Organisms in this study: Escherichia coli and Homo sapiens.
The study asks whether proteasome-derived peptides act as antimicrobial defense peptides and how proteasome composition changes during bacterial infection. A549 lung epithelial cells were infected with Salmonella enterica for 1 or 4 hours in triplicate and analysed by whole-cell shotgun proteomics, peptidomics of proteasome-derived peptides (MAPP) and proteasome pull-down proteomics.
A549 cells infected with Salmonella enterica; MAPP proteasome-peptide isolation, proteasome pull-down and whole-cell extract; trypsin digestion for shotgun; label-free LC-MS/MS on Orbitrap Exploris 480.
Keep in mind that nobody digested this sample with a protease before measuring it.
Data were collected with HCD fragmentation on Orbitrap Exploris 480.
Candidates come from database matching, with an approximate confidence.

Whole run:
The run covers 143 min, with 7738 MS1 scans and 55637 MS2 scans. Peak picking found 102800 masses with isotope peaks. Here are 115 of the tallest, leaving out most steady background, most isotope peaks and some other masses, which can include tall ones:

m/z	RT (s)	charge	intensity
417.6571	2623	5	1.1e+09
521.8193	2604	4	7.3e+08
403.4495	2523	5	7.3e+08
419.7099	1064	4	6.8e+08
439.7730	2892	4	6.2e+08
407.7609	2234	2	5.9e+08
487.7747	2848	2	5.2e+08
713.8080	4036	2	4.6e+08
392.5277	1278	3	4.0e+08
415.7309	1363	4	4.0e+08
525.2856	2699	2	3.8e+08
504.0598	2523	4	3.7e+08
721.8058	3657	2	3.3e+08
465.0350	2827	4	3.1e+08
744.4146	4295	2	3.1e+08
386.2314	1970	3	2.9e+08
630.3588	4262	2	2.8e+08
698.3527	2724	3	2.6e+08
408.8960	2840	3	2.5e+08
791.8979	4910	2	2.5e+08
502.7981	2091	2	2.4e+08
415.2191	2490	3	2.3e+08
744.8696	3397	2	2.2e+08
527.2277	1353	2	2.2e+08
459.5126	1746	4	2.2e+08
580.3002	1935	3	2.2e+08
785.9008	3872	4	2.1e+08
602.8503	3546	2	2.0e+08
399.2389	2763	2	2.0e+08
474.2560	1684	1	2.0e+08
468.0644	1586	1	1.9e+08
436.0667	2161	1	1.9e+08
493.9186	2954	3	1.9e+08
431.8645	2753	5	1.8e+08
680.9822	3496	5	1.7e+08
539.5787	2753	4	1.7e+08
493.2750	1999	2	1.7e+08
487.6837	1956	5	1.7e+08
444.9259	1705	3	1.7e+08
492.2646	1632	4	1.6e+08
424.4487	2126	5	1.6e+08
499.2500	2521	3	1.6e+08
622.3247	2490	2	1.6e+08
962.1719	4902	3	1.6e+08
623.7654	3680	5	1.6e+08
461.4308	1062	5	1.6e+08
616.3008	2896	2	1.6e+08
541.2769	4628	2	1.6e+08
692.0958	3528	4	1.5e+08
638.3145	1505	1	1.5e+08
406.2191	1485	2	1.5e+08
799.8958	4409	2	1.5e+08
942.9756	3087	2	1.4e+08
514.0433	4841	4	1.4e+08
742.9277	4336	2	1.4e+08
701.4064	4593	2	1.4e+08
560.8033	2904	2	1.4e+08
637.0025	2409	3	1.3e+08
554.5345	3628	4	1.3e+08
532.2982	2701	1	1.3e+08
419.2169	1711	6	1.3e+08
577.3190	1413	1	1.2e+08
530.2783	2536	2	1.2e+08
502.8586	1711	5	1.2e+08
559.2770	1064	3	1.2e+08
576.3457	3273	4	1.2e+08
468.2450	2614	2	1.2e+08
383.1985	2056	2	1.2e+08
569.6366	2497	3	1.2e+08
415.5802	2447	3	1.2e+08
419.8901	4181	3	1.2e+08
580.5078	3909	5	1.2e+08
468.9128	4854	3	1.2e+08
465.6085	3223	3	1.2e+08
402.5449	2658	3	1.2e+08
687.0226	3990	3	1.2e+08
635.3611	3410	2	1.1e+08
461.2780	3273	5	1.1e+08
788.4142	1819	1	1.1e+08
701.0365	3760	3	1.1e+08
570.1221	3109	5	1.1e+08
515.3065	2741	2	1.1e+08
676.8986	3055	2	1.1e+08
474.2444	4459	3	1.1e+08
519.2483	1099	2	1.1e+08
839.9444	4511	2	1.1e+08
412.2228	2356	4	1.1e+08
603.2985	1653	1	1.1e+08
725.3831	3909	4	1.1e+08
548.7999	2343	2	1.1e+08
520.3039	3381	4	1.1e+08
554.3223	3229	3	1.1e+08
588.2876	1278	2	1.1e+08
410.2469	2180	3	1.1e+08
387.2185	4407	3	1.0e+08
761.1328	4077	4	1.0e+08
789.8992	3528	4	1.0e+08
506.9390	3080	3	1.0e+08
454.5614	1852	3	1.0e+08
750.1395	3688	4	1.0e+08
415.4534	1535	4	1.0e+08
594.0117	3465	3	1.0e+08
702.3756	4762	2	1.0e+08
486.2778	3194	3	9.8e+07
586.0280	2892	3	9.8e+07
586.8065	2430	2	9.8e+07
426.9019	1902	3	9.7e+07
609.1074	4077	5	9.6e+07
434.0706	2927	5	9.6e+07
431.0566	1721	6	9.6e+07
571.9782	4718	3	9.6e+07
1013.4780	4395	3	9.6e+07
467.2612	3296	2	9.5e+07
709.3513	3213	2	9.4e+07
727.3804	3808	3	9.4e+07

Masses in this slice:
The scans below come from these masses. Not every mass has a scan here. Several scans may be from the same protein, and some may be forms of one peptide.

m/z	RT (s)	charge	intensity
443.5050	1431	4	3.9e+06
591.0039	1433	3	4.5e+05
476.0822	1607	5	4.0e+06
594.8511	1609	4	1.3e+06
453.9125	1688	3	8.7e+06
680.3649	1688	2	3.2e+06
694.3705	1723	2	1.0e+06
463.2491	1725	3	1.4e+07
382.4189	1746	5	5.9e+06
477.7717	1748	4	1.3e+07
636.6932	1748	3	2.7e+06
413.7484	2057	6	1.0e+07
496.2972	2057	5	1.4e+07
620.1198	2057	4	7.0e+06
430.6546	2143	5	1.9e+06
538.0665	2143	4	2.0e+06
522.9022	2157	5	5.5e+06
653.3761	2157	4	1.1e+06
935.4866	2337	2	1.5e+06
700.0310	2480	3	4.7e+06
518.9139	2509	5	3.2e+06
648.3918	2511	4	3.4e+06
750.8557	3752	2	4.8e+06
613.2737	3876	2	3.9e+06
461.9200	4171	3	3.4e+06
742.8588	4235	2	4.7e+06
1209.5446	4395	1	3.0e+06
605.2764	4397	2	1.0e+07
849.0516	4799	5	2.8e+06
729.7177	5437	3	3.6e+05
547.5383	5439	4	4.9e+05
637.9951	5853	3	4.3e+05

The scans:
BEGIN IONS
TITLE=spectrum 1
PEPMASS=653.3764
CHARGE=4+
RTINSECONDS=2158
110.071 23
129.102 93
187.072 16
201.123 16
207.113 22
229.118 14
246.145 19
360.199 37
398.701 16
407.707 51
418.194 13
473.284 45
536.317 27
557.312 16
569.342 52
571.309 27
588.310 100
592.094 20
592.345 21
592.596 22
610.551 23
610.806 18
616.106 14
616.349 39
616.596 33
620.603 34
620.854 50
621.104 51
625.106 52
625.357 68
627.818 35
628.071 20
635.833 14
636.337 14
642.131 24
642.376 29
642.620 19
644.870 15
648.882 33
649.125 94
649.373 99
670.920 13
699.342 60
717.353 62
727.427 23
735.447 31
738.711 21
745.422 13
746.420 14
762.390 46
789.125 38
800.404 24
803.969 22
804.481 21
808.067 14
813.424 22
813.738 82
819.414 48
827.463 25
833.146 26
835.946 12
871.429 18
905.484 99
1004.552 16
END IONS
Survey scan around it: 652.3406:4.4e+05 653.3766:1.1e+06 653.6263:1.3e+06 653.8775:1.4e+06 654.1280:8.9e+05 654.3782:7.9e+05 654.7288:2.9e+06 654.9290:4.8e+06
Sequence: SFIRKASDVHEVRKVLGEKGKNI (90%)
Identified fragments: {"y2": 246.145, "y7": 745.422, "y12++": 670.920, "y13++": 735.447, "y14++": 803.969, "y14+++": 536.317, "y15+++": 569.342, "b8": 905.484, "b9": 1004.552, "b10++": 571.309, "b11++": 635.833, "b14++": 827.463, "b20+++": 746.420, "b21+++": 789.125, "y2-NH3": 229.118, "a2": 207.113, "parent-NH3++++": 649.125, "immonium H": 110.071, "b11++ 13C": 636.337, "parent-NH3++++ 13C": 649.373}

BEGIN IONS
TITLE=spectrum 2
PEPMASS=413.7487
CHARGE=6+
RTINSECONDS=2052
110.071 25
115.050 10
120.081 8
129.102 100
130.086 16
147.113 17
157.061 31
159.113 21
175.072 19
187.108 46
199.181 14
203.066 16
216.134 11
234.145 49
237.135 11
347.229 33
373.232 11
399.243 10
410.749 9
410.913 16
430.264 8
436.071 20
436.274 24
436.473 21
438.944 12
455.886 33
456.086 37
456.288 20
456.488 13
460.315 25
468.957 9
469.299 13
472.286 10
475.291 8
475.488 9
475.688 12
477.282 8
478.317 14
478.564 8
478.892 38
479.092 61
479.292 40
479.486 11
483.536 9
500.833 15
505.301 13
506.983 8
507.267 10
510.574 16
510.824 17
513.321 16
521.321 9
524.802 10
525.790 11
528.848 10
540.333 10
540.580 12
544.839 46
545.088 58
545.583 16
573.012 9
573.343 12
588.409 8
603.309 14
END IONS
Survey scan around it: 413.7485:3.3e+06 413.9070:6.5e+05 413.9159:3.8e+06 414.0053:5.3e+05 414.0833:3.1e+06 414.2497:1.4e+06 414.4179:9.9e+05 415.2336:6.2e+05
Sequence: SDVHEVRKVLGEKGKNIKIISK (90%)
Identified fragments: {"y1": 147.113, "y2": 234.145, "y3": 347.229, "y4": 460.315, "y5": 588.409, "y9++": 500.833, "y12+++": 438.944, "y21^6": 399.243, "b2": 203.066, "b9++": 525.790, "y1-H2O": 129.102, "y1-NH3": 130.086, "y2-H2O": 216.134, "a2": 175.072, "parent-H2O^6": 410.749, "parent-NH3^6": 410.913, "immonium H": 110.071}

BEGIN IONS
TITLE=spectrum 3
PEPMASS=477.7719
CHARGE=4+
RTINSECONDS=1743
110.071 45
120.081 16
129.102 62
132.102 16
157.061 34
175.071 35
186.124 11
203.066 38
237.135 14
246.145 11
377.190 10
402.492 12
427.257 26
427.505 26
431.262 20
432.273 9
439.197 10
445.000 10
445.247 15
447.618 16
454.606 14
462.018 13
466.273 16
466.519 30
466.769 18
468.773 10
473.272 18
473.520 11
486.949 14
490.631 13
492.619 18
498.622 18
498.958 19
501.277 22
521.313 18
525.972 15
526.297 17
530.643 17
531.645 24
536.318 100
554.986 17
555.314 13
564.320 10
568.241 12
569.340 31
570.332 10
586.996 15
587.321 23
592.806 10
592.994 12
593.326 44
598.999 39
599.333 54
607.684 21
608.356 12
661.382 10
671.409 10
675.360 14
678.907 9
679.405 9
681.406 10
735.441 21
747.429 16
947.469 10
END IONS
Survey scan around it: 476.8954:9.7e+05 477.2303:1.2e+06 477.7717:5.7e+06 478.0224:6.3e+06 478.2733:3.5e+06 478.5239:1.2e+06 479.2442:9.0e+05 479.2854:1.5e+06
Compared with scan 1, this peptide measures about 702.42 Da lighter. Shared peaks include that scan's y2, y13++, y14+++ and y15+++. Moved by the same mass, divided by the ion's charge: that scan's b8 to 203.066 (b2 here), b21+++ to 554.986 (b15+++ here).
Sequence: SDVHEVRKVLGEKGKNI (99%)
Identified fragments: {"y1": 132.102, "y2": 246.145, "y4": 431.262, "y12+++": 447.618, "y13++": 735.441, "y13+++": 490.631, "y14+++": 536.318, "y14++++": 402.492, "y15+++": 569.340, "y15++++": 427.257, "y16+++": 607.684, "b2": 203.066, "b4": 439.197, "b5": 568.241, "b12++": 675.360, "b15+++": 554.986, "b16+++": 592.994, "a2": 175.071, "parent-H2O++++": 473.272, "parent-NH3++++": 473.520, "immonium H": 110.071, "y15++++ 13C": 427.505}

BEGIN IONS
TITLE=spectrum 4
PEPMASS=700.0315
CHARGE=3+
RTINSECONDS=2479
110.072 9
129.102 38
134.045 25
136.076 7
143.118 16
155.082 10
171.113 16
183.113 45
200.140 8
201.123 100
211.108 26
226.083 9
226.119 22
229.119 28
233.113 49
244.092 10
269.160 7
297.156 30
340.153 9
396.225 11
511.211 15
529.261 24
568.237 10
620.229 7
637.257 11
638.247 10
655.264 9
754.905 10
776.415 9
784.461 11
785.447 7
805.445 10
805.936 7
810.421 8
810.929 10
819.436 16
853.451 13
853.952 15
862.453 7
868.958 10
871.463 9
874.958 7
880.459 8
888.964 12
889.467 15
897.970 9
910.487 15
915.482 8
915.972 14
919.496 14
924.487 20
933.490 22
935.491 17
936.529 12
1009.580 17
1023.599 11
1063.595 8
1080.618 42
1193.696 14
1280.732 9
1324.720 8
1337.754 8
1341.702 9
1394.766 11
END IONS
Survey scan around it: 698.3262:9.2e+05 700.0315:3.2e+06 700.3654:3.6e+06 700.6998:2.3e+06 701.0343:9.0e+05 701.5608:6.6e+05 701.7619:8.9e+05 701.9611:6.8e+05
Sequence: EVENGGSLGSKKGVNLPGAAVD (90%)
Identified fragments: {"y1": 134.045, "y2": 233.113, "y6": 529.261, "y20++": 935.491, "b2": 229.119, "b18++": 862.453, "b19++": 897.970, "b20++": 933.490, "b2-H2O": 211.108, "b3-H2O": 340.153, "b5-H2O": 511.211, "b6-H2O": 568.237, "b7-H2O": 655.264, "b16-H2O++": 776.415, "b18-H2O++": 853.451, "b19-H2O++": 888.964, "b19-NH3++": 889.467, "b20-H2O++": 924.487, "a2": 201.123, "LG-CO internal": 143.118, "PG internal": 155.082, "LG internal": 171.113, "EN-H2O internal": 226.083, "PGA internal": 226.119, "EN internal": 244.092, "PGAA internal": 297.156, "PGAAV internal": 396.225, "b18-H2O++ 13C": 853.952}

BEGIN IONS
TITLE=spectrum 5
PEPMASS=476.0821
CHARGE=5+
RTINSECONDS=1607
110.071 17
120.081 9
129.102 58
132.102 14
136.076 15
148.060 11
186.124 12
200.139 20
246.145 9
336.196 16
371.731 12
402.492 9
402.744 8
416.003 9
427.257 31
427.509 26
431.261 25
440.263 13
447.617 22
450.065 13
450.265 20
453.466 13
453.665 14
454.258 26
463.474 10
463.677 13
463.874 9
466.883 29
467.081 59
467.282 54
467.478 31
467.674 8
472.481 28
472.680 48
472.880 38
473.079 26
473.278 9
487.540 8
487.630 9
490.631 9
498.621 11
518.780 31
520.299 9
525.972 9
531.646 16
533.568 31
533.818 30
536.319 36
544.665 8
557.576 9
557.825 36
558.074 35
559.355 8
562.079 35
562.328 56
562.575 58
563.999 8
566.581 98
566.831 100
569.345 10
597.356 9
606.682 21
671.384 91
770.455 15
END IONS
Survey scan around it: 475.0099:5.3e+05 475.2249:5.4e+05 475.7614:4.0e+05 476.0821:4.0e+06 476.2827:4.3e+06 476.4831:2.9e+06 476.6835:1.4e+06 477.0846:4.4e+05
Compared with scan 1, this peptide measures about 234.10 Da lighter. The peaks in common include that scan's y2, y14+++ and y15+++. Moved by the same mass, divided by the ion's charge: that scan's b8 to 671.384 (b6 here), b9 to 770.455 (b7 here), b10++ to 454.258 (b8++ here), b11++ to 518.780 (b9++ here).
Sequence: IRKASDVHEVRKVLGEKGKNI (99%)
Identified fragments: {"y1": 132.102, "y2": 246.145, "y4": 431.261, "y5": 559.355, "y12+++": 447.617, "y13+++": 490.631, "y14+++": 536.319, "y15+++": 569.345, "y20^5": 453.466, "b5+++": 186.124, "b6": 671.384, "b6++": 336.196, "b7": 770.455, "b8++": 454.258, "b9++": 518.780, "b14+++": 544.665, "b16+++": 606.682, "parent-H2O^5": 472.481, "parent-NH3^5": 472.680, "immonium H": 110.071, "y20^5 13C": 453.665, "parent-NH3^5 13C": 472.880, "parent-NH3^5 13C2": 473.079, "parent-NH3^5 13C3": 473.278}

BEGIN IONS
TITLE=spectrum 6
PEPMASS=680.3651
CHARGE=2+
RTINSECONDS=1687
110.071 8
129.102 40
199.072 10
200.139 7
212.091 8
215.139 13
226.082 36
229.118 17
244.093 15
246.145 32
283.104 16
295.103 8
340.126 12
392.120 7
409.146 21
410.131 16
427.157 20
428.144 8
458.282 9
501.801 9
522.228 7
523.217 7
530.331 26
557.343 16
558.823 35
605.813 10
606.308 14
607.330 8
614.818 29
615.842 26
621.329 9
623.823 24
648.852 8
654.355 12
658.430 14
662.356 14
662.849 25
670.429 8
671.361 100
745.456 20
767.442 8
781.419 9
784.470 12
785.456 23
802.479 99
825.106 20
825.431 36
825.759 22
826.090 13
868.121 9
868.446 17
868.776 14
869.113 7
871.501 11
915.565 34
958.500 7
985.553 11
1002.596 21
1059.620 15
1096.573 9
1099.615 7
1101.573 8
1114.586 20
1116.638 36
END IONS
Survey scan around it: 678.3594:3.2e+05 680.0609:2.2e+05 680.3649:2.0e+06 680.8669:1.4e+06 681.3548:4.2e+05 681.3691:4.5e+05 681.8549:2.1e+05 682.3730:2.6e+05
Sequence: ENGGSLGSKKGVNL (99%)
Identified fragments: {"y2": 246.145, "y5": 530.331, "y6": 658.430, "y7": 745.456, "y8": 802.479, "y9": 915.565, "y9++": 458.282, "y10": 1002.596, "y10++": 501.801, "y11": 1059.620, "y12": 1116.638, "y12++": 558.823, "y13++": 615.842, "b2": 244.093, "b10": 958.500, "b12": 1114.586, "b13++": 614.818, "y2-NH3": 229.118, "y8-H2O": 784.470, "y8-NH3": 785.456, "y12-NH3": 1099.615, "y13-NH3++": 607.330, "b2-H2O": 226.082, "b3-H2O": 283.104, "b4-H2O": 340.126, "b5-H2O": 427.157, "b5-NH3": 428.144, "b12-H2O": 1096.573, "b13-H2O++": 605.813, "b13-NH3++": 606.308, "parent-H2O++": 671.361}

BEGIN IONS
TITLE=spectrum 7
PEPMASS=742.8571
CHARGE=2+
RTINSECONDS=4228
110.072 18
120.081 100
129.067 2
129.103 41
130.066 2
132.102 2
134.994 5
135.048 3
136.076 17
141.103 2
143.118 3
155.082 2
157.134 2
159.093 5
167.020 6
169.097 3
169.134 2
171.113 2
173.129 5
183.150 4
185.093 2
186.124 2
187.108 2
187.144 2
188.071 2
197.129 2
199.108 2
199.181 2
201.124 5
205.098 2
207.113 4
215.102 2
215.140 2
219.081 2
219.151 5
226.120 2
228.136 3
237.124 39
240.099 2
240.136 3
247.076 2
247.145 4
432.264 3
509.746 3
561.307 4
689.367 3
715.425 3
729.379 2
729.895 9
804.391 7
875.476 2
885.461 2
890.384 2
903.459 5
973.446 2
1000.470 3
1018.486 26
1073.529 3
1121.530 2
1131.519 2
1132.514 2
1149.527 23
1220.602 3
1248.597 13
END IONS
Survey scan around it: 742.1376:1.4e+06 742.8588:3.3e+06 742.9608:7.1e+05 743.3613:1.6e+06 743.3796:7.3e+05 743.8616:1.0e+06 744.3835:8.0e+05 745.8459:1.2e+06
Sequence: KFGVEQDVDMVFA (99%)
Identified fragments: {"y2": 237.124, "b4": 432.264, "b5": 561.307, "b6": 689.367, "b7": 804.391, "b8": 903.459, "b9": 1018.486, "b9++": 509.746, "b10": 1149.527, "b11": 1248.597, "b9-H2O": 1000.470, "b10-H2O": 1131.519, "a10": 1121.530, "a11": 1220.602, "DV-CO internal": 187.108, "FG internal": 205.098, "DV internal": 215.102, "DM-CO internal": 219.081, "VF-CO internal": 219.151, "DM internal": 247.076, "VF internal": 247.145, "immonium F": 120.081, "b10-H2O 13C": 1132.514}

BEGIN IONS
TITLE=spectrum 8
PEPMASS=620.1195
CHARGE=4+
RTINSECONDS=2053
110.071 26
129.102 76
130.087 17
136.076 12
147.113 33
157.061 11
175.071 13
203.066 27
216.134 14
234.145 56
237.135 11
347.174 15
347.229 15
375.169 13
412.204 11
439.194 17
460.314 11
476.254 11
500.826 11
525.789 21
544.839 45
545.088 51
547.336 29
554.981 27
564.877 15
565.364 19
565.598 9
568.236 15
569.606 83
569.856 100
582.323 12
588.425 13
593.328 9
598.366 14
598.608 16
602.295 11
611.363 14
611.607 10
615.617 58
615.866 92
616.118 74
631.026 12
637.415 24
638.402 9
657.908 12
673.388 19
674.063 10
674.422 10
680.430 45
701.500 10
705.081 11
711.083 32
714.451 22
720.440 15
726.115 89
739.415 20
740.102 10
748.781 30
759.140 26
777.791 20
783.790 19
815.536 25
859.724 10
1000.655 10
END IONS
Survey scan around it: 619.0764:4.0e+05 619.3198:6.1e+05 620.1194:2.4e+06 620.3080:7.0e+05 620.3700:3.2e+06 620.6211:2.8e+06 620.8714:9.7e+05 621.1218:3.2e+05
Same neutral mass as scan 2, in a different charge state and at about the same time. The peaks in common include that scan's b2, b9++, y1, y2, y3, y4 and y9++.
Sequence: SDVHEVRKVLGEKGKNIKIISK (99%)
Identified fragments: {"y1": 147.113, "y2": 234.145, "y3": 347.229, "y4": 460.314, "y7": 815.536, "y9": 1000.655, "y9++": 500.826, "y10++": 564.877, "y12++": 657.908, "y13++": 714.451, "y17+++": 637.415, "y18+++": 680.430, "y19+++": 726.115, "y19++++": 544.839, "y20+++": 759.140, "y20++++": 569.606, "y21++++": 598.366, "b2": 203.066, "b4": 439.194, "b5": 568.236, "b7++": 412.204, "b8++": 476.254, "b9++": 525.789, "b13++": 739.415, "b15+++": 554.981, "b18+++": 673.388, "b19+++": 711.083, "b20+++": 748.781, "b21+++": 777.791, "y1-H2O": 129.102, "y1-NH3": 130.087, "y2-H2O": 216.134, "a2": 175.071, "parent-H2O++++": 615.617, "parent-NH3++++": 615.866, "VH internal": 237.135, "immonium H": 110.071, "y19++++ 13C": 545.088, "y20++++ 13C": 569.856, "parent-NH3++++ 13C": 616.118}

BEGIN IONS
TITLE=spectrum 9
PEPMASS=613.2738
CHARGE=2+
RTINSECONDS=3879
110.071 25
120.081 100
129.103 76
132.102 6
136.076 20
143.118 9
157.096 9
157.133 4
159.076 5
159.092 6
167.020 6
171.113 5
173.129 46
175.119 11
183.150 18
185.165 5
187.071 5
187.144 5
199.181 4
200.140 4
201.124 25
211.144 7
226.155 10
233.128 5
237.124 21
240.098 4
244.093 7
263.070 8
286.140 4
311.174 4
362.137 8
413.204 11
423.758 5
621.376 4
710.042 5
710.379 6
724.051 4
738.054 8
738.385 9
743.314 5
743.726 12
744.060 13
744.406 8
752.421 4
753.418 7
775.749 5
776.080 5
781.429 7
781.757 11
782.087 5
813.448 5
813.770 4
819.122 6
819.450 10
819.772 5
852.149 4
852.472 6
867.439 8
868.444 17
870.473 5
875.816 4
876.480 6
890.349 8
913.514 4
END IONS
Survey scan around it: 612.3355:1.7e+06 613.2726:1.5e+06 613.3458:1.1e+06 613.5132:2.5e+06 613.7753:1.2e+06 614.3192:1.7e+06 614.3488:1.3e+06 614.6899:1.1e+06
Sequence: GVEQDVDM(ox)VFA (99%)
Identified fragments: {"y2": 237.124, "b2": 157.096, "b3": 286.140, "b7": 743.314, "b8": 890.349, "a2": 129.103, "VDM(ox) internal": 362.137, "immonium F": 120.081}

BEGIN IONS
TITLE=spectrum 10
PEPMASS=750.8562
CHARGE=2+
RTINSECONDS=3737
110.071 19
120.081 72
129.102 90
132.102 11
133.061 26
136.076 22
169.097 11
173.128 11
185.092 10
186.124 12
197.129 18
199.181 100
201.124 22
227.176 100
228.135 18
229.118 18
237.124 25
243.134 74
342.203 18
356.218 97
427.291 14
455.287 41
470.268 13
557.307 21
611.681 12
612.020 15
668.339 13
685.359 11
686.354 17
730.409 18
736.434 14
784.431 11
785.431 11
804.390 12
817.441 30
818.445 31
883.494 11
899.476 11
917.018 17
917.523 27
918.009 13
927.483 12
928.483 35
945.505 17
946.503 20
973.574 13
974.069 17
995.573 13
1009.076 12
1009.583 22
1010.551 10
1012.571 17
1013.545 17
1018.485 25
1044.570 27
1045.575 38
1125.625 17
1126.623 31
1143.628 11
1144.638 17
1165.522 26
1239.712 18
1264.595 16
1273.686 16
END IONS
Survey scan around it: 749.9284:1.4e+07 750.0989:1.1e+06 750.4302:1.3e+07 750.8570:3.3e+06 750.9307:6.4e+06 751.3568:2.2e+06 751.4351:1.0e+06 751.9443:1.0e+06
Against scan 7, this peptide measures about 16.00 Da heavier. Recurring here: that scan's b7, b9 and y2. Shifted by that mass: scan 7's b10 to 1165.522, b11 to 1264.595.
Sequence: KFGVEQDVDM(ox)VFA (90%)
Identified fragments: {"y2": 237.124, "b7": 804.390, "b9": 1018.485, "b10": 1165.522, "b11": 1264.595, "immonium F": 120.081}
Likely co-fragmented peptide: LLEVVQSGGKNIEL/2 at m/z 749.93, with y1 132.102, b2 227.176, b3 356.218, b4 455.287, y7 730.409, y8 817.441, b9 883.494, y9 945.505, y10 1044.570, b11 1125.625

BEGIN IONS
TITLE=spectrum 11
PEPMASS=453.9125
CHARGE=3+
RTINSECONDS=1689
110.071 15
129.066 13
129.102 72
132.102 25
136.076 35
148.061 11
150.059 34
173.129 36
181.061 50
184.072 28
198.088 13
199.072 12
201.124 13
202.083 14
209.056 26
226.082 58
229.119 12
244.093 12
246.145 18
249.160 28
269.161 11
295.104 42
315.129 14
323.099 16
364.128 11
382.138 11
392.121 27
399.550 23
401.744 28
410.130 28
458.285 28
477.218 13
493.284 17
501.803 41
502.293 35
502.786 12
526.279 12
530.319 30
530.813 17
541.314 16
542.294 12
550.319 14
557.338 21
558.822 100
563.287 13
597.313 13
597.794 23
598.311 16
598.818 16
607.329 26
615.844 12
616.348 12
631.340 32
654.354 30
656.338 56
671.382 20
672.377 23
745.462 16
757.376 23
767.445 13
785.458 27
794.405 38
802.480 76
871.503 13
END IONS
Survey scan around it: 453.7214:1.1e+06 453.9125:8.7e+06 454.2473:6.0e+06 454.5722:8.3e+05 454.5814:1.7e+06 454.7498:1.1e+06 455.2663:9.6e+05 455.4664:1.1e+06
The same neutral mass as scan 6, at another charge and at about the same time. Recurring here: scan 6's b2, y2, y7, y8, y9++, y10++, y12++ and y13++.
Sequence: ENGGSLGSKKGVNL (99%)
Identified fragments: {"y1": 132.102, "y2": 246.145, "y7": 745.462, "y8": 802.480, "y8++": 401.744, "y9++": 458.285, "y10++": 501.803, "y11++": 530.319, "y12++": 558.822, "y13++": 615.844, "b2": 244.093, "y2-NH3": 229.119, "y8-NH3": 785.458, "y10-NH3++": 493.284, "y13-NH3++": 607.329, "b2-H2O": 226.082, "GGS-H2O internal": 184.072, "GGS internal": 202.083, "y13++ 13C": 616.348}

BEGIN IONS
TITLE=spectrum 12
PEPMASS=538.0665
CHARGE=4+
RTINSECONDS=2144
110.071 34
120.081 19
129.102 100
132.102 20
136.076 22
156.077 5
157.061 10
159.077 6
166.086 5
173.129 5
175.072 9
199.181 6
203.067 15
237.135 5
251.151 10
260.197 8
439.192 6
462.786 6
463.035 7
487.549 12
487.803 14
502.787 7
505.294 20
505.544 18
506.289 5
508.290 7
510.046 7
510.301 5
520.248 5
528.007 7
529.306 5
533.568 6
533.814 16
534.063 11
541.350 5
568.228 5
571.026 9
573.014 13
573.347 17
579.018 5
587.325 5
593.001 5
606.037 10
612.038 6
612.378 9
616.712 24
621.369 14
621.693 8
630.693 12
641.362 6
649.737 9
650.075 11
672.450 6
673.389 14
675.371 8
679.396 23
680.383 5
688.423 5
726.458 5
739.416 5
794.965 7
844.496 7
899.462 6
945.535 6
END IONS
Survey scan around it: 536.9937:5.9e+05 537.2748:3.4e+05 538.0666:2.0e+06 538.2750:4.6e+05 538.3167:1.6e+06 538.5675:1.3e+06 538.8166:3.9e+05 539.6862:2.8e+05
Compared with scan 3, this peptide measures about 241.18 Da heavier. Shared peaks include that scan's b2, b4, b12++, b16+++ and y1. Moved by the same mass, divided by the ion's charge: that scan's y4 to 672.450 (y6 here), y12+++ to 528.007 (y14+++ here), y13+++ to 571.026 (y15+++ here), y14+++ to 616.712 (y16+++ here), y14++++ to 462.786 (y16++++ here).
Sequence: SDVHEVRKVLGEKGKNIKI (99%)
Identified fragments: {"y1": 132.102, "y2": 260.197, "y6": 672.450, "y14+++": 528.007, "y15+++": 571.026, "y16+++": 616.712, "y16++++": 462.786, "y17+++": 649.737, "b2": 203.067, "b4": 439.192, "b12++": 675.371, "b13++": 739.416, "b16+++": 593.001, "b17++": 945.535, "b17+++": 630.693, "b18+++": 673.389, "a2": 175.072, "parent-H2O++++": 533.568, "parent-NH3++++": 533.814, "immonium H": 110.071, "y16++++ 13C": 463.035, "parent-NH3++++ 13C": 534.063, "y17+++ 13C": 650.075}

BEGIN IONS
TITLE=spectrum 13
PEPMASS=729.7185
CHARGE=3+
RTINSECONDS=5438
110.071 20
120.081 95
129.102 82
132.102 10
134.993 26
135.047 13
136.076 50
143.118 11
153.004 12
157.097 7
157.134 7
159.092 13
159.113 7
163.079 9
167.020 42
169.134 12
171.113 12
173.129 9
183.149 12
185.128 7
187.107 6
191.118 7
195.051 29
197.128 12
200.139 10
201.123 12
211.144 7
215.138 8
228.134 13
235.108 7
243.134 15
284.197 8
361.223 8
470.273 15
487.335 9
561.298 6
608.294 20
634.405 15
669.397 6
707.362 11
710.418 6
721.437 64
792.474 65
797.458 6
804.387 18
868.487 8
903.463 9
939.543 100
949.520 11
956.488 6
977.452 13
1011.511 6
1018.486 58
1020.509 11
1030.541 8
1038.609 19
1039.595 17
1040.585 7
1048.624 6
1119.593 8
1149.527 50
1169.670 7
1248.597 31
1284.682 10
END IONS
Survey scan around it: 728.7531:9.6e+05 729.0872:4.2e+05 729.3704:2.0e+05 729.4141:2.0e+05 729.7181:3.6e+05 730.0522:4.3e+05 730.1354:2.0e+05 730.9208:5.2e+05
Against scan 7, the neutral mass is about 702.43 Da heavier. Shared peaks include that scan's b5, b7, b8, b9, b10 and b11. Shifted by that mass: scan 7's y2 to 939.543 (y8 here).
Sequence: KFGVEQDVDMVFASFIRKA (90%)
Identified fragments: {"y4": 487.335, "y5": 634.405, "y6": 721.437, "y6++": 361.223, "y7": 792.474, "y8": 939.543, "y8++": 470.273, "y9": 1038.609, "y11": 1284.682, "y17++": 956.488, "b5": 561.298, "b7": 804.387, "b8": 903.463, "b9": 1018.486, "b10": 1149.527, "b11": 1248.597, "y2-H2O": 200.139, "y2-NH3": 201.123, "GV-CO internal": 129.102, "GV internal": 157.097, "SF internal": 235.108, "immonium F": 120.081}

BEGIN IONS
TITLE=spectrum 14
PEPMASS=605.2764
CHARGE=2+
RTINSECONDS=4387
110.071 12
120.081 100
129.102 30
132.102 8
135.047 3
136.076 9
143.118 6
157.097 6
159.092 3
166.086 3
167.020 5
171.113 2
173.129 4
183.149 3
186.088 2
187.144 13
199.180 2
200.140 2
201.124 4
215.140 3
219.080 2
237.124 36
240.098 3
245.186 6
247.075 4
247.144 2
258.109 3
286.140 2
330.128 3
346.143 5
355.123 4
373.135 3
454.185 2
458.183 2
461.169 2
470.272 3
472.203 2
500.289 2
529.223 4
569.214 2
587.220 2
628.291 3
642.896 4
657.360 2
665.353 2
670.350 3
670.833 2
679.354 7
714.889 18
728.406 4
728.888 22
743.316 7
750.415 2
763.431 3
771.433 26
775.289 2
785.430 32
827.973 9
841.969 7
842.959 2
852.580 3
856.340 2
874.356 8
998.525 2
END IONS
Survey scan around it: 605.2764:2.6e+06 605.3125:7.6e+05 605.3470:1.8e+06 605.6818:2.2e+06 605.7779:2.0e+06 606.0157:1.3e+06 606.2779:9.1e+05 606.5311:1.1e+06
Relative to scan 9, this peptide measures about 15.99 Da lighter. Shared peaks include that scan's b2, b3, b7 and y2. Shifted by that mass: that scan's b8 to 874.356.
Sequence: GVEQDVDMVFA (99%)
Identified fragments: {"y2": 237.124, "b2": 157.097, "b3": 286.140, "b5": 529.223, "b6": 628.291, "b7": 743.316, "b8": 874.356, "b8-H2O": 856.340, "a2": 129.102, "DM-CO internal": 219.080, "EQ-H2O internal": 240.098, "DM internal": 247.075, "VF internal": 247.144, "EQ internal": 258.109, "DVD internal": 330.128, "VDM internal": 346.143, "EQD-H2O internal": 355.123, "EQD internal": 373.135, "QDVD internal": 458.183, "DVDM internal": 461.169, "VEQD internal": 472.203, "immonium F": 120.081}

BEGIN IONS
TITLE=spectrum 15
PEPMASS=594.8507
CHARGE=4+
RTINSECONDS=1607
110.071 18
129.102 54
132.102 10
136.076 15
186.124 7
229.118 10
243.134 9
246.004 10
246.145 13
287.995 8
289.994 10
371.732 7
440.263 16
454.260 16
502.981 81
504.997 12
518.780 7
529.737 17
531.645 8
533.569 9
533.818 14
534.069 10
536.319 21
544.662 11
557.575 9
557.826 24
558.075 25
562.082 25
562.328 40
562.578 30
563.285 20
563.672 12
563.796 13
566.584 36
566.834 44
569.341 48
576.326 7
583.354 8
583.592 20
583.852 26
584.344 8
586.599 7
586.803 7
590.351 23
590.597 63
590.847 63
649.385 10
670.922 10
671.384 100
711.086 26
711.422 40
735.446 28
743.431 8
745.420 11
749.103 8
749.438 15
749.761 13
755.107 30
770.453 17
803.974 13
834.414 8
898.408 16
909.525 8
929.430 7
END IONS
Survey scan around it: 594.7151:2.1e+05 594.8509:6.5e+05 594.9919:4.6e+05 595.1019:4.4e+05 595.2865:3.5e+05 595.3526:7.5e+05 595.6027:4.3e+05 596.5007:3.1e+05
Same neutral mass as scan 5, in a different charge state and at about the same time. Recurring here: that scan's b7, b8++, b9++, b14+++, y1, y2, y14+++ and y15+++.
Sequence: IRKASDVHEVRKVLGEKGKNI (99%)
Identified fragments: {"y1": 132.102, "y2": 246.145, "y7": 745.420, "y12++": 670.922, "y13++": 735.446, "y14++": 803.974, "y14+++": 536.319, "y15+++": 569.341, "y20+++": 755.107, "y20++++": 566.584, "b5+++": 186.124, "b6": 671.384, "b7": 770.453, "b8++": 454.260, "b9++": 518.780, "b14+++": 544.662, "b15+++": 563.672, "b16++": 909.525, "b17+++": 649.385, "b19+++": 711.086, "b20+++": 749.103, "y2-NH3": 229.118, "parent-H2O++++": 590.351, "parent-NH3++++": 590.597, "immonium H": 110.071, "y20++++ 13C": 566.834, "parent-NH3++++ 13C": 590.847, "b19+++ 13C": 711.422, "b20+++ 13C": 749.438}

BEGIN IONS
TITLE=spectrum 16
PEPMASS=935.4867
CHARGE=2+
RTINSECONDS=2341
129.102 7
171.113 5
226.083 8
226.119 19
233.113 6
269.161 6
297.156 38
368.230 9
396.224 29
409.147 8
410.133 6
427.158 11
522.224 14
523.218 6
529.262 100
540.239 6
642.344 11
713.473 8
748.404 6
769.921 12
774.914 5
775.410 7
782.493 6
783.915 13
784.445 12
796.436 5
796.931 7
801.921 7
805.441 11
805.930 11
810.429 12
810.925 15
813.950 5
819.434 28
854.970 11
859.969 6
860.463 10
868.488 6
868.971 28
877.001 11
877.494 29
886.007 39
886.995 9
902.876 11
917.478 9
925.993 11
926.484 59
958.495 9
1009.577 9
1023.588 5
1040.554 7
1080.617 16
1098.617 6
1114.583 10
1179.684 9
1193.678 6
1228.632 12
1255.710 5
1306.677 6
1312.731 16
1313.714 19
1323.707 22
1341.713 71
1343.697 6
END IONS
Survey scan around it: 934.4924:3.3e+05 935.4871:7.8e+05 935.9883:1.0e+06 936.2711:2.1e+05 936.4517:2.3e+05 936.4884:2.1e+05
Compared with scan 4, the neutral mass is about 228.11 Da lighter. Recurring here: that scan's y2 and y6. Shifted by that mass, divided by the ion's charge: scan 4's b18++ to 748.404 (b16++ here), b19++ to 783.915 (b17++ here), b20++ to 819.434 (b18++ here).
Sequence: ENGGSLGSKKGVNLPGAAVD (99%)
Identified fragments: {"y2": 233.113, "y6": 529.262, "y7": 642.344, "y13": 1255.710, "y14": 1312.731, "y18++": 813.950, "b10": 958.495, "b12": 1114.583, "b13": 1228.632, "b14": 1341.713, "b16++": 748.404, "b17++": 783.915, "b18++": 819.434, "b19++": 868.971, "y18-NH3++": 805.441, "b2-H2O": 226.083, "b5-H2O": 427.158, "b6-H2O": 540.239, "b14-H2O": 1323.707, "b17-H2O++": 774.914, "b17-NH3++": 775.410, "b18-H2O++": 810.429, "b18-NH3++": 810.925, "b19-H2O++": 859.969, "b19-NH3++": 860.463, "a14": 1313.714, "parent-H2O++": 926.484, "LG internal": 171.113, "PGA internal": 226.119, "PGAA internal": 297.156, "PGAAV internal": 396.224}

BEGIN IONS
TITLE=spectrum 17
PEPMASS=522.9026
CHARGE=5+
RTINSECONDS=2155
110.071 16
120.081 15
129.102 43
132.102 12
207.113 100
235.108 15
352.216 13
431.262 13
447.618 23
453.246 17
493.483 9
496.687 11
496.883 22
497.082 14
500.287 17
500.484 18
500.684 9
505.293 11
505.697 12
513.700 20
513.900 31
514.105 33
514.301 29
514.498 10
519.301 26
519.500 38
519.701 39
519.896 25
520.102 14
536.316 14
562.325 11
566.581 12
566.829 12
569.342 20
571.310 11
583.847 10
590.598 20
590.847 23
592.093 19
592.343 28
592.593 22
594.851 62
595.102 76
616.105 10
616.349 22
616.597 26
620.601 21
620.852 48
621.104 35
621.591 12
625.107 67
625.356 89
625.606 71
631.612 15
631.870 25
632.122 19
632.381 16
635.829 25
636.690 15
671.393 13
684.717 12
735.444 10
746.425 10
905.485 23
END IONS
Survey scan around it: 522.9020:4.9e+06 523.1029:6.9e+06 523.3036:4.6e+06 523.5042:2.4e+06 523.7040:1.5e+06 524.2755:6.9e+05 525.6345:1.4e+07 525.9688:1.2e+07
The same neutral mass as scan 1, at another charge and at about the same time. Recurring here: scan 1's b8, b10++, b11++, b20+++, y13++, y14+++ and y15+++.
Sequence: SFIRKASDVHEVRKVLGEKGKNI (99%)
Identified fragments: {"y1": 132.102, "y4": 431.262, "y12+++": 447.618, "y13++": 735.444, "y14+++": 536.316, "y15+++": 569.342, "y17+++": 636.690, "b2": 235.108, "b6++": 352.216, "b8": 905.485, "b8++": 453.246, "b10++": 571.310, "b11++": 635.829, "b18+++": 684.717, "b20+++": 746.425, "a2": 207.113, "parent-H2O^5": 519.301, "parent-NH3^5": 519.500, "immonium H": 110.071, "immonium F": 120.081, "parent-NH3^5 13C": 519.701, "parent-NH3^5 13C2": 519.896, "parent-NH3^5 13C3": 520.102}

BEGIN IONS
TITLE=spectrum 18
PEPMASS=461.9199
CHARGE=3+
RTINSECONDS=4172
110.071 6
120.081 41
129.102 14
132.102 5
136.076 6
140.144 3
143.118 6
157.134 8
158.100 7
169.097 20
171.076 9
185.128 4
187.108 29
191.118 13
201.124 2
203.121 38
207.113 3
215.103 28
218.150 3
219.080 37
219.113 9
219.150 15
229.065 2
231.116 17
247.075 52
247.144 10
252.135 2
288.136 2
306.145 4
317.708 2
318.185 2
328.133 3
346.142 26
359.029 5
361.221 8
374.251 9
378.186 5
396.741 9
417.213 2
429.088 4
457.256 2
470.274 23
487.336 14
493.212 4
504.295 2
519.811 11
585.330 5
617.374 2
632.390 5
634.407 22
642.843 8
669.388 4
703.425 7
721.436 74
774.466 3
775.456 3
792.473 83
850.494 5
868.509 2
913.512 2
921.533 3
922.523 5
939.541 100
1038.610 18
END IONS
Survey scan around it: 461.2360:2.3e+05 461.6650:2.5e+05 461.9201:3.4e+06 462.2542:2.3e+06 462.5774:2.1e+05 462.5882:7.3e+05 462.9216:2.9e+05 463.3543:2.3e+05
Compared with scan 13, this peptide measures about 803.40 Da lighter. Shared peaks include that scan's y4, y5, y6, y6++, y7, y8, y8++ and y9.
Sequence: VDMVFASFIRKA (99%)
Identified fragments: {"y2": 218.150, "y3": 374.251, "y4": 487.336, "y5": 634.407, "y5++": 317.708, "y6": 721.436, "y6++": 361.221, "y7": 792.473, "y7++": 396.741, "y8": 939.541, "y8++": 470.274, "y9": 1038.610, "y9++": 519.811, "y10++": 585.330, "y11++": 642.843, "b2": 215.103, "b3": 346.142, "y2-NH3": 201.124, "y5-NH3": 617.374, "y6-H2O": 703.425, "y7-H2O": 774.466, "y8-H2O": 921.533, "y8-NH3": 922.523, "b3-H2O": 328.133, "a2": 187.108, "FA-CO internal": 191.118, "MV-CO internal": 203.121, "DM-CO internal": 219.080, "FA internal": 219.113, "VF-CO internal": 219.150, "MV internal": 231.116, "DM internal": 247.075, "VF internal": 247.144, "FAS-H2O internal": 288.136, "FAS internal": 306.145, "MVF internal": 378.186, "DMVF internal": 493.212, "SFIR internal": 504.295, "immonium F": 120.081}

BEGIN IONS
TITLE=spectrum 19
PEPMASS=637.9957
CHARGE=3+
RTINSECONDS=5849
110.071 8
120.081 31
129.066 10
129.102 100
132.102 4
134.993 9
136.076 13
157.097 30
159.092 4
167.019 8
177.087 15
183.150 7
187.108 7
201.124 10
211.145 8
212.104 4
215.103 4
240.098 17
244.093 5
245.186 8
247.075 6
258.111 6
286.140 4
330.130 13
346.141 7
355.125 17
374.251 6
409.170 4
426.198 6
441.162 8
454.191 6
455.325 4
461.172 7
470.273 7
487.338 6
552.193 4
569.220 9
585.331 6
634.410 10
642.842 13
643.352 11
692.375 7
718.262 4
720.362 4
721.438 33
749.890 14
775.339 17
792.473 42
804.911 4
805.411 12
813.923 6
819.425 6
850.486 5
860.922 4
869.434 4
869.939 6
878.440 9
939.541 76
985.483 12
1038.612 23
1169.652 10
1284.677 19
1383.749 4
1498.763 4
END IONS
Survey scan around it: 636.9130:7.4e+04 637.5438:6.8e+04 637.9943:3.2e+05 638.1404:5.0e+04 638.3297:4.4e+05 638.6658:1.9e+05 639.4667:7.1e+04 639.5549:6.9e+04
Against scan 13, the neutral mass is about 275.17 Da lighter. Shared peaks include that scan's y4, y5, y6, y7, y8, y8++, y9 and y11.
Sequence: GVEQDVDMVFASFIRKA (99%)
Identified fragments: {"y3": 374.251, "y4": 487.338, "y5": 634.410, "y6": 721.438, "y7": 792.473, "y8": 939.541, "y8++": 470.273, "y9": 1038.612, "y10": 1169.652, "y10++": 585.331, "y11": 1284.677, "y11++": 642.842, "y12": 1383.749, "y12++": 692.375, "y13": 1498.763, "y13++": 749.890, "y14++": 813.923, "y15++": 878.440, "b2": 157.097, "b3": 286.140, "y2-NH3": 201.124, "y14-H2O++": 804.911, "y14-NH3++": 805.411, "y15-H2O++": 869.434, "a2": 129.102, "DV-CO internal": 187.108, "DV internal": 215.103, "EQ-H2O internal": 240.098, "QD internal": 244.093, "DM internal": 247.075, "EQ internal": 258.111, "DVD internal": 330.130, "VDM internal": 346.141, "DVDM internal": 461.172, "immonium F": 120.081, "y15-H2O++ 13C": 869.939}

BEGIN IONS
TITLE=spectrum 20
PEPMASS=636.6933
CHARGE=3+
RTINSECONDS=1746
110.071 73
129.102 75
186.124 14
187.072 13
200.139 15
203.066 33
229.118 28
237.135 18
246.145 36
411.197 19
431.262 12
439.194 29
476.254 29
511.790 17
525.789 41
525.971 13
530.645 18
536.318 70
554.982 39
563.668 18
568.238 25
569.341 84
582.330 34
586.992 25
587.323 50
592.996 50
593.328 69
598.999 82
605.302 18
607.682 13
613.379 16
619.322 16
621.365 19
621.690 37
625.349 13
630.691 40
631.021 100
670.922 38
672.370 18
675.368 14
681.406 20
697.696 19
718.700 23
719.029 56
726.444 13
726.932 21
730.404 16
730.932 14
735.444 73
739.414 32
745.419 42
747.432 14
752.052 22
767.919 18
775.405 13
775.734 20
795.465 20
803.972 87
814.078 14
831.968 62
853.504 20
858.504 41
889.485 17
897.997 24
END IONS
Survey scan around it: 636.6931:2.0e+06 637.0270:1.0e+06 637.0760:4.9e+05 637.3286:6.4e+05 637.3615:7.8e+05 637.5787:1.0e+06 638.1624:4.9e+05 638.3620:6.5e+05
The same neutral mass as scan 3, in a different charge state and at about the same time. Recurring here: scan 3's b5, b12++, y2, y4, y13++, y14+++, y15+++ and y16+++.
Sequence: SDVHEVRKVLGEKGKNI (99%)
Identified fragments: {"y2": 246.145, "y4": 431.262, "y7": 745.419, "y8": 858.504, "y12++": 670.922, "y13++": 735.444, "y14++": 803.972, "y14+++": 536.318, "y15++": 853.504, "y15+++": 569.341, "y16+++": 607.682, "b2": 203.066, "b4": 439.194, "b5": 568.238, "b8++": 476.254, "b9++": 525.789, "b10++": 582.330, "b12++": 675.368, "b13++": 739.414, "b14++": 767.919, "b15++": 831.968, "y2-NH3": 229.118, "y13-H2O++": 726.444, "y13-NH3++": 726.932, "y14-NH3++": 795.465, "b13-H2O++": 730.404, "a4": 411.197, "parent-H2O+++": 630.691, "parent-NH3+++": 631.021, "KG internal": 186.124, "GE internal": 187.072, "VH internal": 237.135, "immonium H": 110.071}

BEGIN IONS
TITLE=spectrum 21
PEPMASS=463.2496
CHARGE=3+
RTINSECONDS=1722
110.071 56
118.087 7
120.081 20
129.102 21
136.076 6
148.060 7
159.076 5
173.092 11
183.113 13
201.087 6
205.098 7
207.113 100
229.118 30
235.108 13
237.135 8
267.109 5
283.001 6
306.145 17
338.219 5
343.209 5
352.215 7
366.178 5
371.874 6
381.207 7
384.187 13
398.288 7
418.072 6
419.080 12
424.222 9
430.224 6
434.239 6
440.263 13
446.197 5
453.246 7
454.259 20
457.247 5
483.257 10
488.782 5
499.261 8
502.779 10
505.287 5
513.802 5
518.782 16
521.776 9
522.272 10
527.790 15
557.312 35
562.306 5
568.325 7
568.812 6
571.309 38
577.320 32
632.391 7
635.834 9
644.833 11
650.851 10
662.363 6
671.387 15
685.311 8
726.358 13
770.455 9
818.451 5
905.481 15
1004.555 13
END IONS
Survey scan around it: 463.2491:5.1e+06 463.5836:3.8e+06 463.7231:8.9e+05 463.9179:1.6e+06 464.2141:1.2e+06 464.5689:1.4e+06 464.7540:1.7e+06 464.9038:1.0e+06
Relative to scan 1, the neutral mass is about 1222.75 Da lighter. The peaks in common include that scan's b8, b9, b10++ and b11++.
Sequence: SFIRKASDVHEV (99%)
Identified fragments: {"y1": 118.087, "y3": 384.187, "y4": 483.257, "y6": 685.311, "y10++": 577.320, "y11++": 650.851, "y11+++": 434.239, "b2": 235.108, "b5": 632.391, "b6++": 352.215, "b8": 905.481, "b8++": 453.246, "b9": 1004.555, "b9++": 502.779, "b10++": 571.309, "b11++": 635.834, "y2-H2O": 229.118, "y3-H2O": 366.178, "y10-NH3++": 568.812, "b6-H2O++": 343.209, "b10-H2O++": 562.306, "a2": 207.113, "parent-H2O+++": 457.247, "AS internal": 159.076, "VH internal": 237.135, "HE internal": 267.109, "IRK internal": 398.288, "immonium H": 110.071, "immonium F": 120.081}

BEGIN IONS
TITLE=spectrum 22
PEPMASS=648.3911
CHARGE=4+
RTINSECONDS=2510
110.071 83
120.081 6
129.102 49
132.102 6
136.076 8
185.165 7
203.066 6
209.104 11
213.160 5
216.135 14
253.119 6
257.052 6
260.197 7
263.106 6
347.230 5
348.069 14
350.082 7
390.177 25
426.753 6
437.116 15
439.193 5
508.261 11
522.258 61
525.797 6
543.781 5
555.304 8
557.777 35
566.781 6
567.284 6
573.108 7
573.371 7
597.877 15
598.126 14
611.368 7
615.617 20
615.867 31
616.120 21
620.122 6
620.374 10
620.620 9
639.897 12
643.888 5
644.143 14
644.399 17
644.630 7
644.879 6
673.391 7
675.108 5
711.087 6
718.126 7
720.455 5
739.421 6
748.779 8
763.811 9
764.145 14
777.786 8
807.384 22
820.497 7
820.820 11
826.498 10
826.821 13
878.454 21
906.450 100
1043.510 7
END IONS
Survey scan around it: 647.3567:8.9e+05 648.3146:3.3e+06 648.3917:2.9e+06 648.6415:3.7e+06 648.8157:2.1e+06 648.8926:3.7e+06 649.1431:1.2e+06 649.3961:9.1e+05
Against scan 8, this peptide measures about 113.09 Da heavier. Shared peaks include that scan's b2, b4, b9++, b13++, b18+++, b19+++, b20+++ and b21+++. Shifted by that mass, divided by the ion's charge: scan 8's y1 to 260.197 (y2 here), y2 to 347.230 (y3 here), y17+++ to 675.108 (y18+++ here), y18+++ to 718.126 (y19+++ here), y19+++ to 763.811 (y20+++ here).
Sequence: SDVHEVRKVLGEKGKNIKIISKI (99%)
Identified fragments: {"y1": 132.102, "y2": 260.197, "y3": 347.230, "y18+++": 675.108, "y19+++": 718.126, "y20+++": 763.811, "y20++++": 573.108, "y21++++": 597.877, "b2": 203.066, "b4": 439.193, "b9++": 525.797, "b13++": 739.421, "b18+++": 673.391, "b19+++": 711.087, "b20+++": 748.779, "b21+++": 777.786, "b22+++": 820.497, "parent-H2O++++": 643.888, "parent-NH3++++": 644.143, "immonium H": 110.071, "y21++++ 13C": 598.126, "parent-NH3++++ 13C": 644.399, "y20+++ 13C": 764.145}

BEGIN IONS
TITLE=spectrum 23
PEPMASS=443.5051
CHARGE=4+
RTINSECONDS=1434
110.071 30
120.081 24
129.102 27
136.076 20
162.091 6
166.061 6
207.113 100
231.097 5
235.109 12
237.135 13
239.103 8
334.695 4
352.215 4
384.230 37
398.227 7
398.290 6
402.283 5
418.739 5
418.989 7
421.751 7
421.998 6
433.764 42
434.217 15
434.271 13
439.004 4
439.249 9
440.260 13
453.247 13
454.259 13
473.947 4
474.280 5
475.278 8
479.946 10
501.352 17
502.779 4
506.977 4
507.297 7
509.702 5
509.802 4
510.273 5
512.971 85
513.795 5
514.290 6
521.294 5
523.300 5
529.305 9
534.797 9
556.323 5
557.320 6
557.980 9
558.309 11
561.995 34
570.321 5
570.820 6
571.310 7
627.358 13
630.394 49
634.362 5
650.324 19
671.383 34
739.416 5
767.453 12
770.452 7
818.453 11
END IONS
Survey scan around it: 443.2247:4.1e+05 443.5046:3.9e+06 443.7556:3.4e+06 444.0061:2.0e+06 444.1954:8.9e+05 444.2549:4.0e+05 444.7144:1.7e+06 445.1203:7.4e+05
Relative to scan 21, this peptide measures about 383.26 Da heavier. The peaks in common include that scan's b2, b6++, b8++, b9++ and b10++. Shifted by that mass, divided by the ion's charge: scan 21's y1 to 501.352 (y4 here), y3 to 767.453 (y6 here), y11+++ to 561.995 (y14+++ here).
Sequence: SFIRKASDVHEVRKV (99%)
Identified fragments: {"y3": 402.283, "y4": 501.352, "y5": 630.394, "y6": 767.453, "y6++": 384.230, "y7++": 433.764, "y9++": 534.797, "y10++": 570.321, "y11++": 634.362, "y12+++": 475.278, "y13+++": 512.971, "y14+++": 561.995, "y14++++": 421.751, "b2": 235.109, "b6++": 352.215, "b8++": 453.247, "b9++": 502.779, "b10++": 571.310, "b14-H2O++": 818.453, "a2": 207.113, "parent-H2O++++": 439.004, "parent-NH3++++": 439.249, "VH internal": 237.135, "IRK internal": 398.290, "immonium H": 110.071, "immonium F": 120.081, "y14++++ 13C": 421.998, "y10++ 13C": 570.820}

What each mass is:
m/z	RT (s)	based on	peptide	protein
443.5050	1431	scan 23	SFIRKASDVHEVRKV	PKM
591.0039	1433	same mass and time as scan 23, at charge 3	SFIRKASDVHEVRKV	PKM
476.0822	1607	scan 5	IRKASDVHEVRKVLGEKGKNI	PKM
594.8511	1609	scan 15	IRKASDVHEVRKVLGEKGKNI	PKM
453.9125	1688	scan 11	ENGGSLGSKKGVNL	PKM
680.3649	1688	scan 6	ENGGSLGSKKGVNL	PKM
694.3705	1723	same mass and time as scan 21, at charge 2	SFIRKASDVHEV	PKM
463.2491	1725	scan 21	SFIRKASDVHEV	PKM
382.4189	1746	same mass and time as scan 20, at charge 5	SDVHEVRKVLGEKGKNI	PKM
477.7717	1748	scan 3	SDVHEVRKVLGEKGKNI	PKM
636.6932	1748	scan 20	SDVHEVRKVLGEKGKNI	PKM
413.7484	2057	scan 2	SDVHEVRKVLGEKGKNIKIISK	PKM
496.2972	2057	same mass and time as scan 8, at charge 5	SDVHEVRKVLGEKGKNIKIISK	PKM
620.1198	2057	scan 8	SDVHEVRKVLGEKGKNIKIISK	PKM
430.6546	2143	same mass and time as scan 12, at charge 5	SDVHEVRKVLGEKGKNIKI	PKM
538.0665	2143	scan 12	SDVHEVRKVLGEKGKNIKI	PKM
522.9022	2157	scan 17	SFIRKASDVHEVRKVLGEKGKNI	PKM
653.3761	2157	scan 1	SFIRKASDVHEVRKVLGEKGKNI	PKM
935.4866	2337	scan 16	ENGGSLGSKKGVNLPGAAVD	PKM
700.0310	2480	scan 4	EVENGGSLGSKKGVNLPGAAVD	PKM
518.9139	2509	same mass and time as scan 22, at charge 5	SDVHEVRKVLGEKGKNIKIISKI	PKM
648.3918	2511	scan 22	SDVHEVRKVLGEKGKNIKIISKI	PKM
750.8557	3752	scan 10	KFGVEQDVDM(ox)VFA	PKM
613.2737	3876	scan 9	GVEQDVDM(ox)VFA	PKM
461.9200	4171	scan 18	VDMVFASFIRKA	PKM
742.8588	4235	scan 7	KFGVEQDVDMVFA	PKM
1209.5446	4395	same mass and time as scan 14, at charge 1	GVEQDVDMVFA	PKM
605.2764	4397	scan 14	GVEQDVDMVFA	PKM
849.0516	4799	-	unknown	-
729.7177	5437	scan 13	KFGVEQDVDMVFASFIRKA	PKM
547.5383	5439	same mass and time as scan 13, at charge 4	KFGVEQDVDMVFASFIRKA	PKM
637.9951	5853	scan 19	GVEQDVDMVFASFIRKA	PKM

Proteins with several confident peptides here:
- Scans 1, 2, 3, 4, 5, 6, 7, 8, 9, 10, 11, 12, 13, 14, 15, 16, 17, 18, 19, 20, 21, 22 and 23: 16 peptides of Pyruvate kinase PKM (PKM, P14618). These scans cover residues 196-217 and 230-271 of its 531 residues.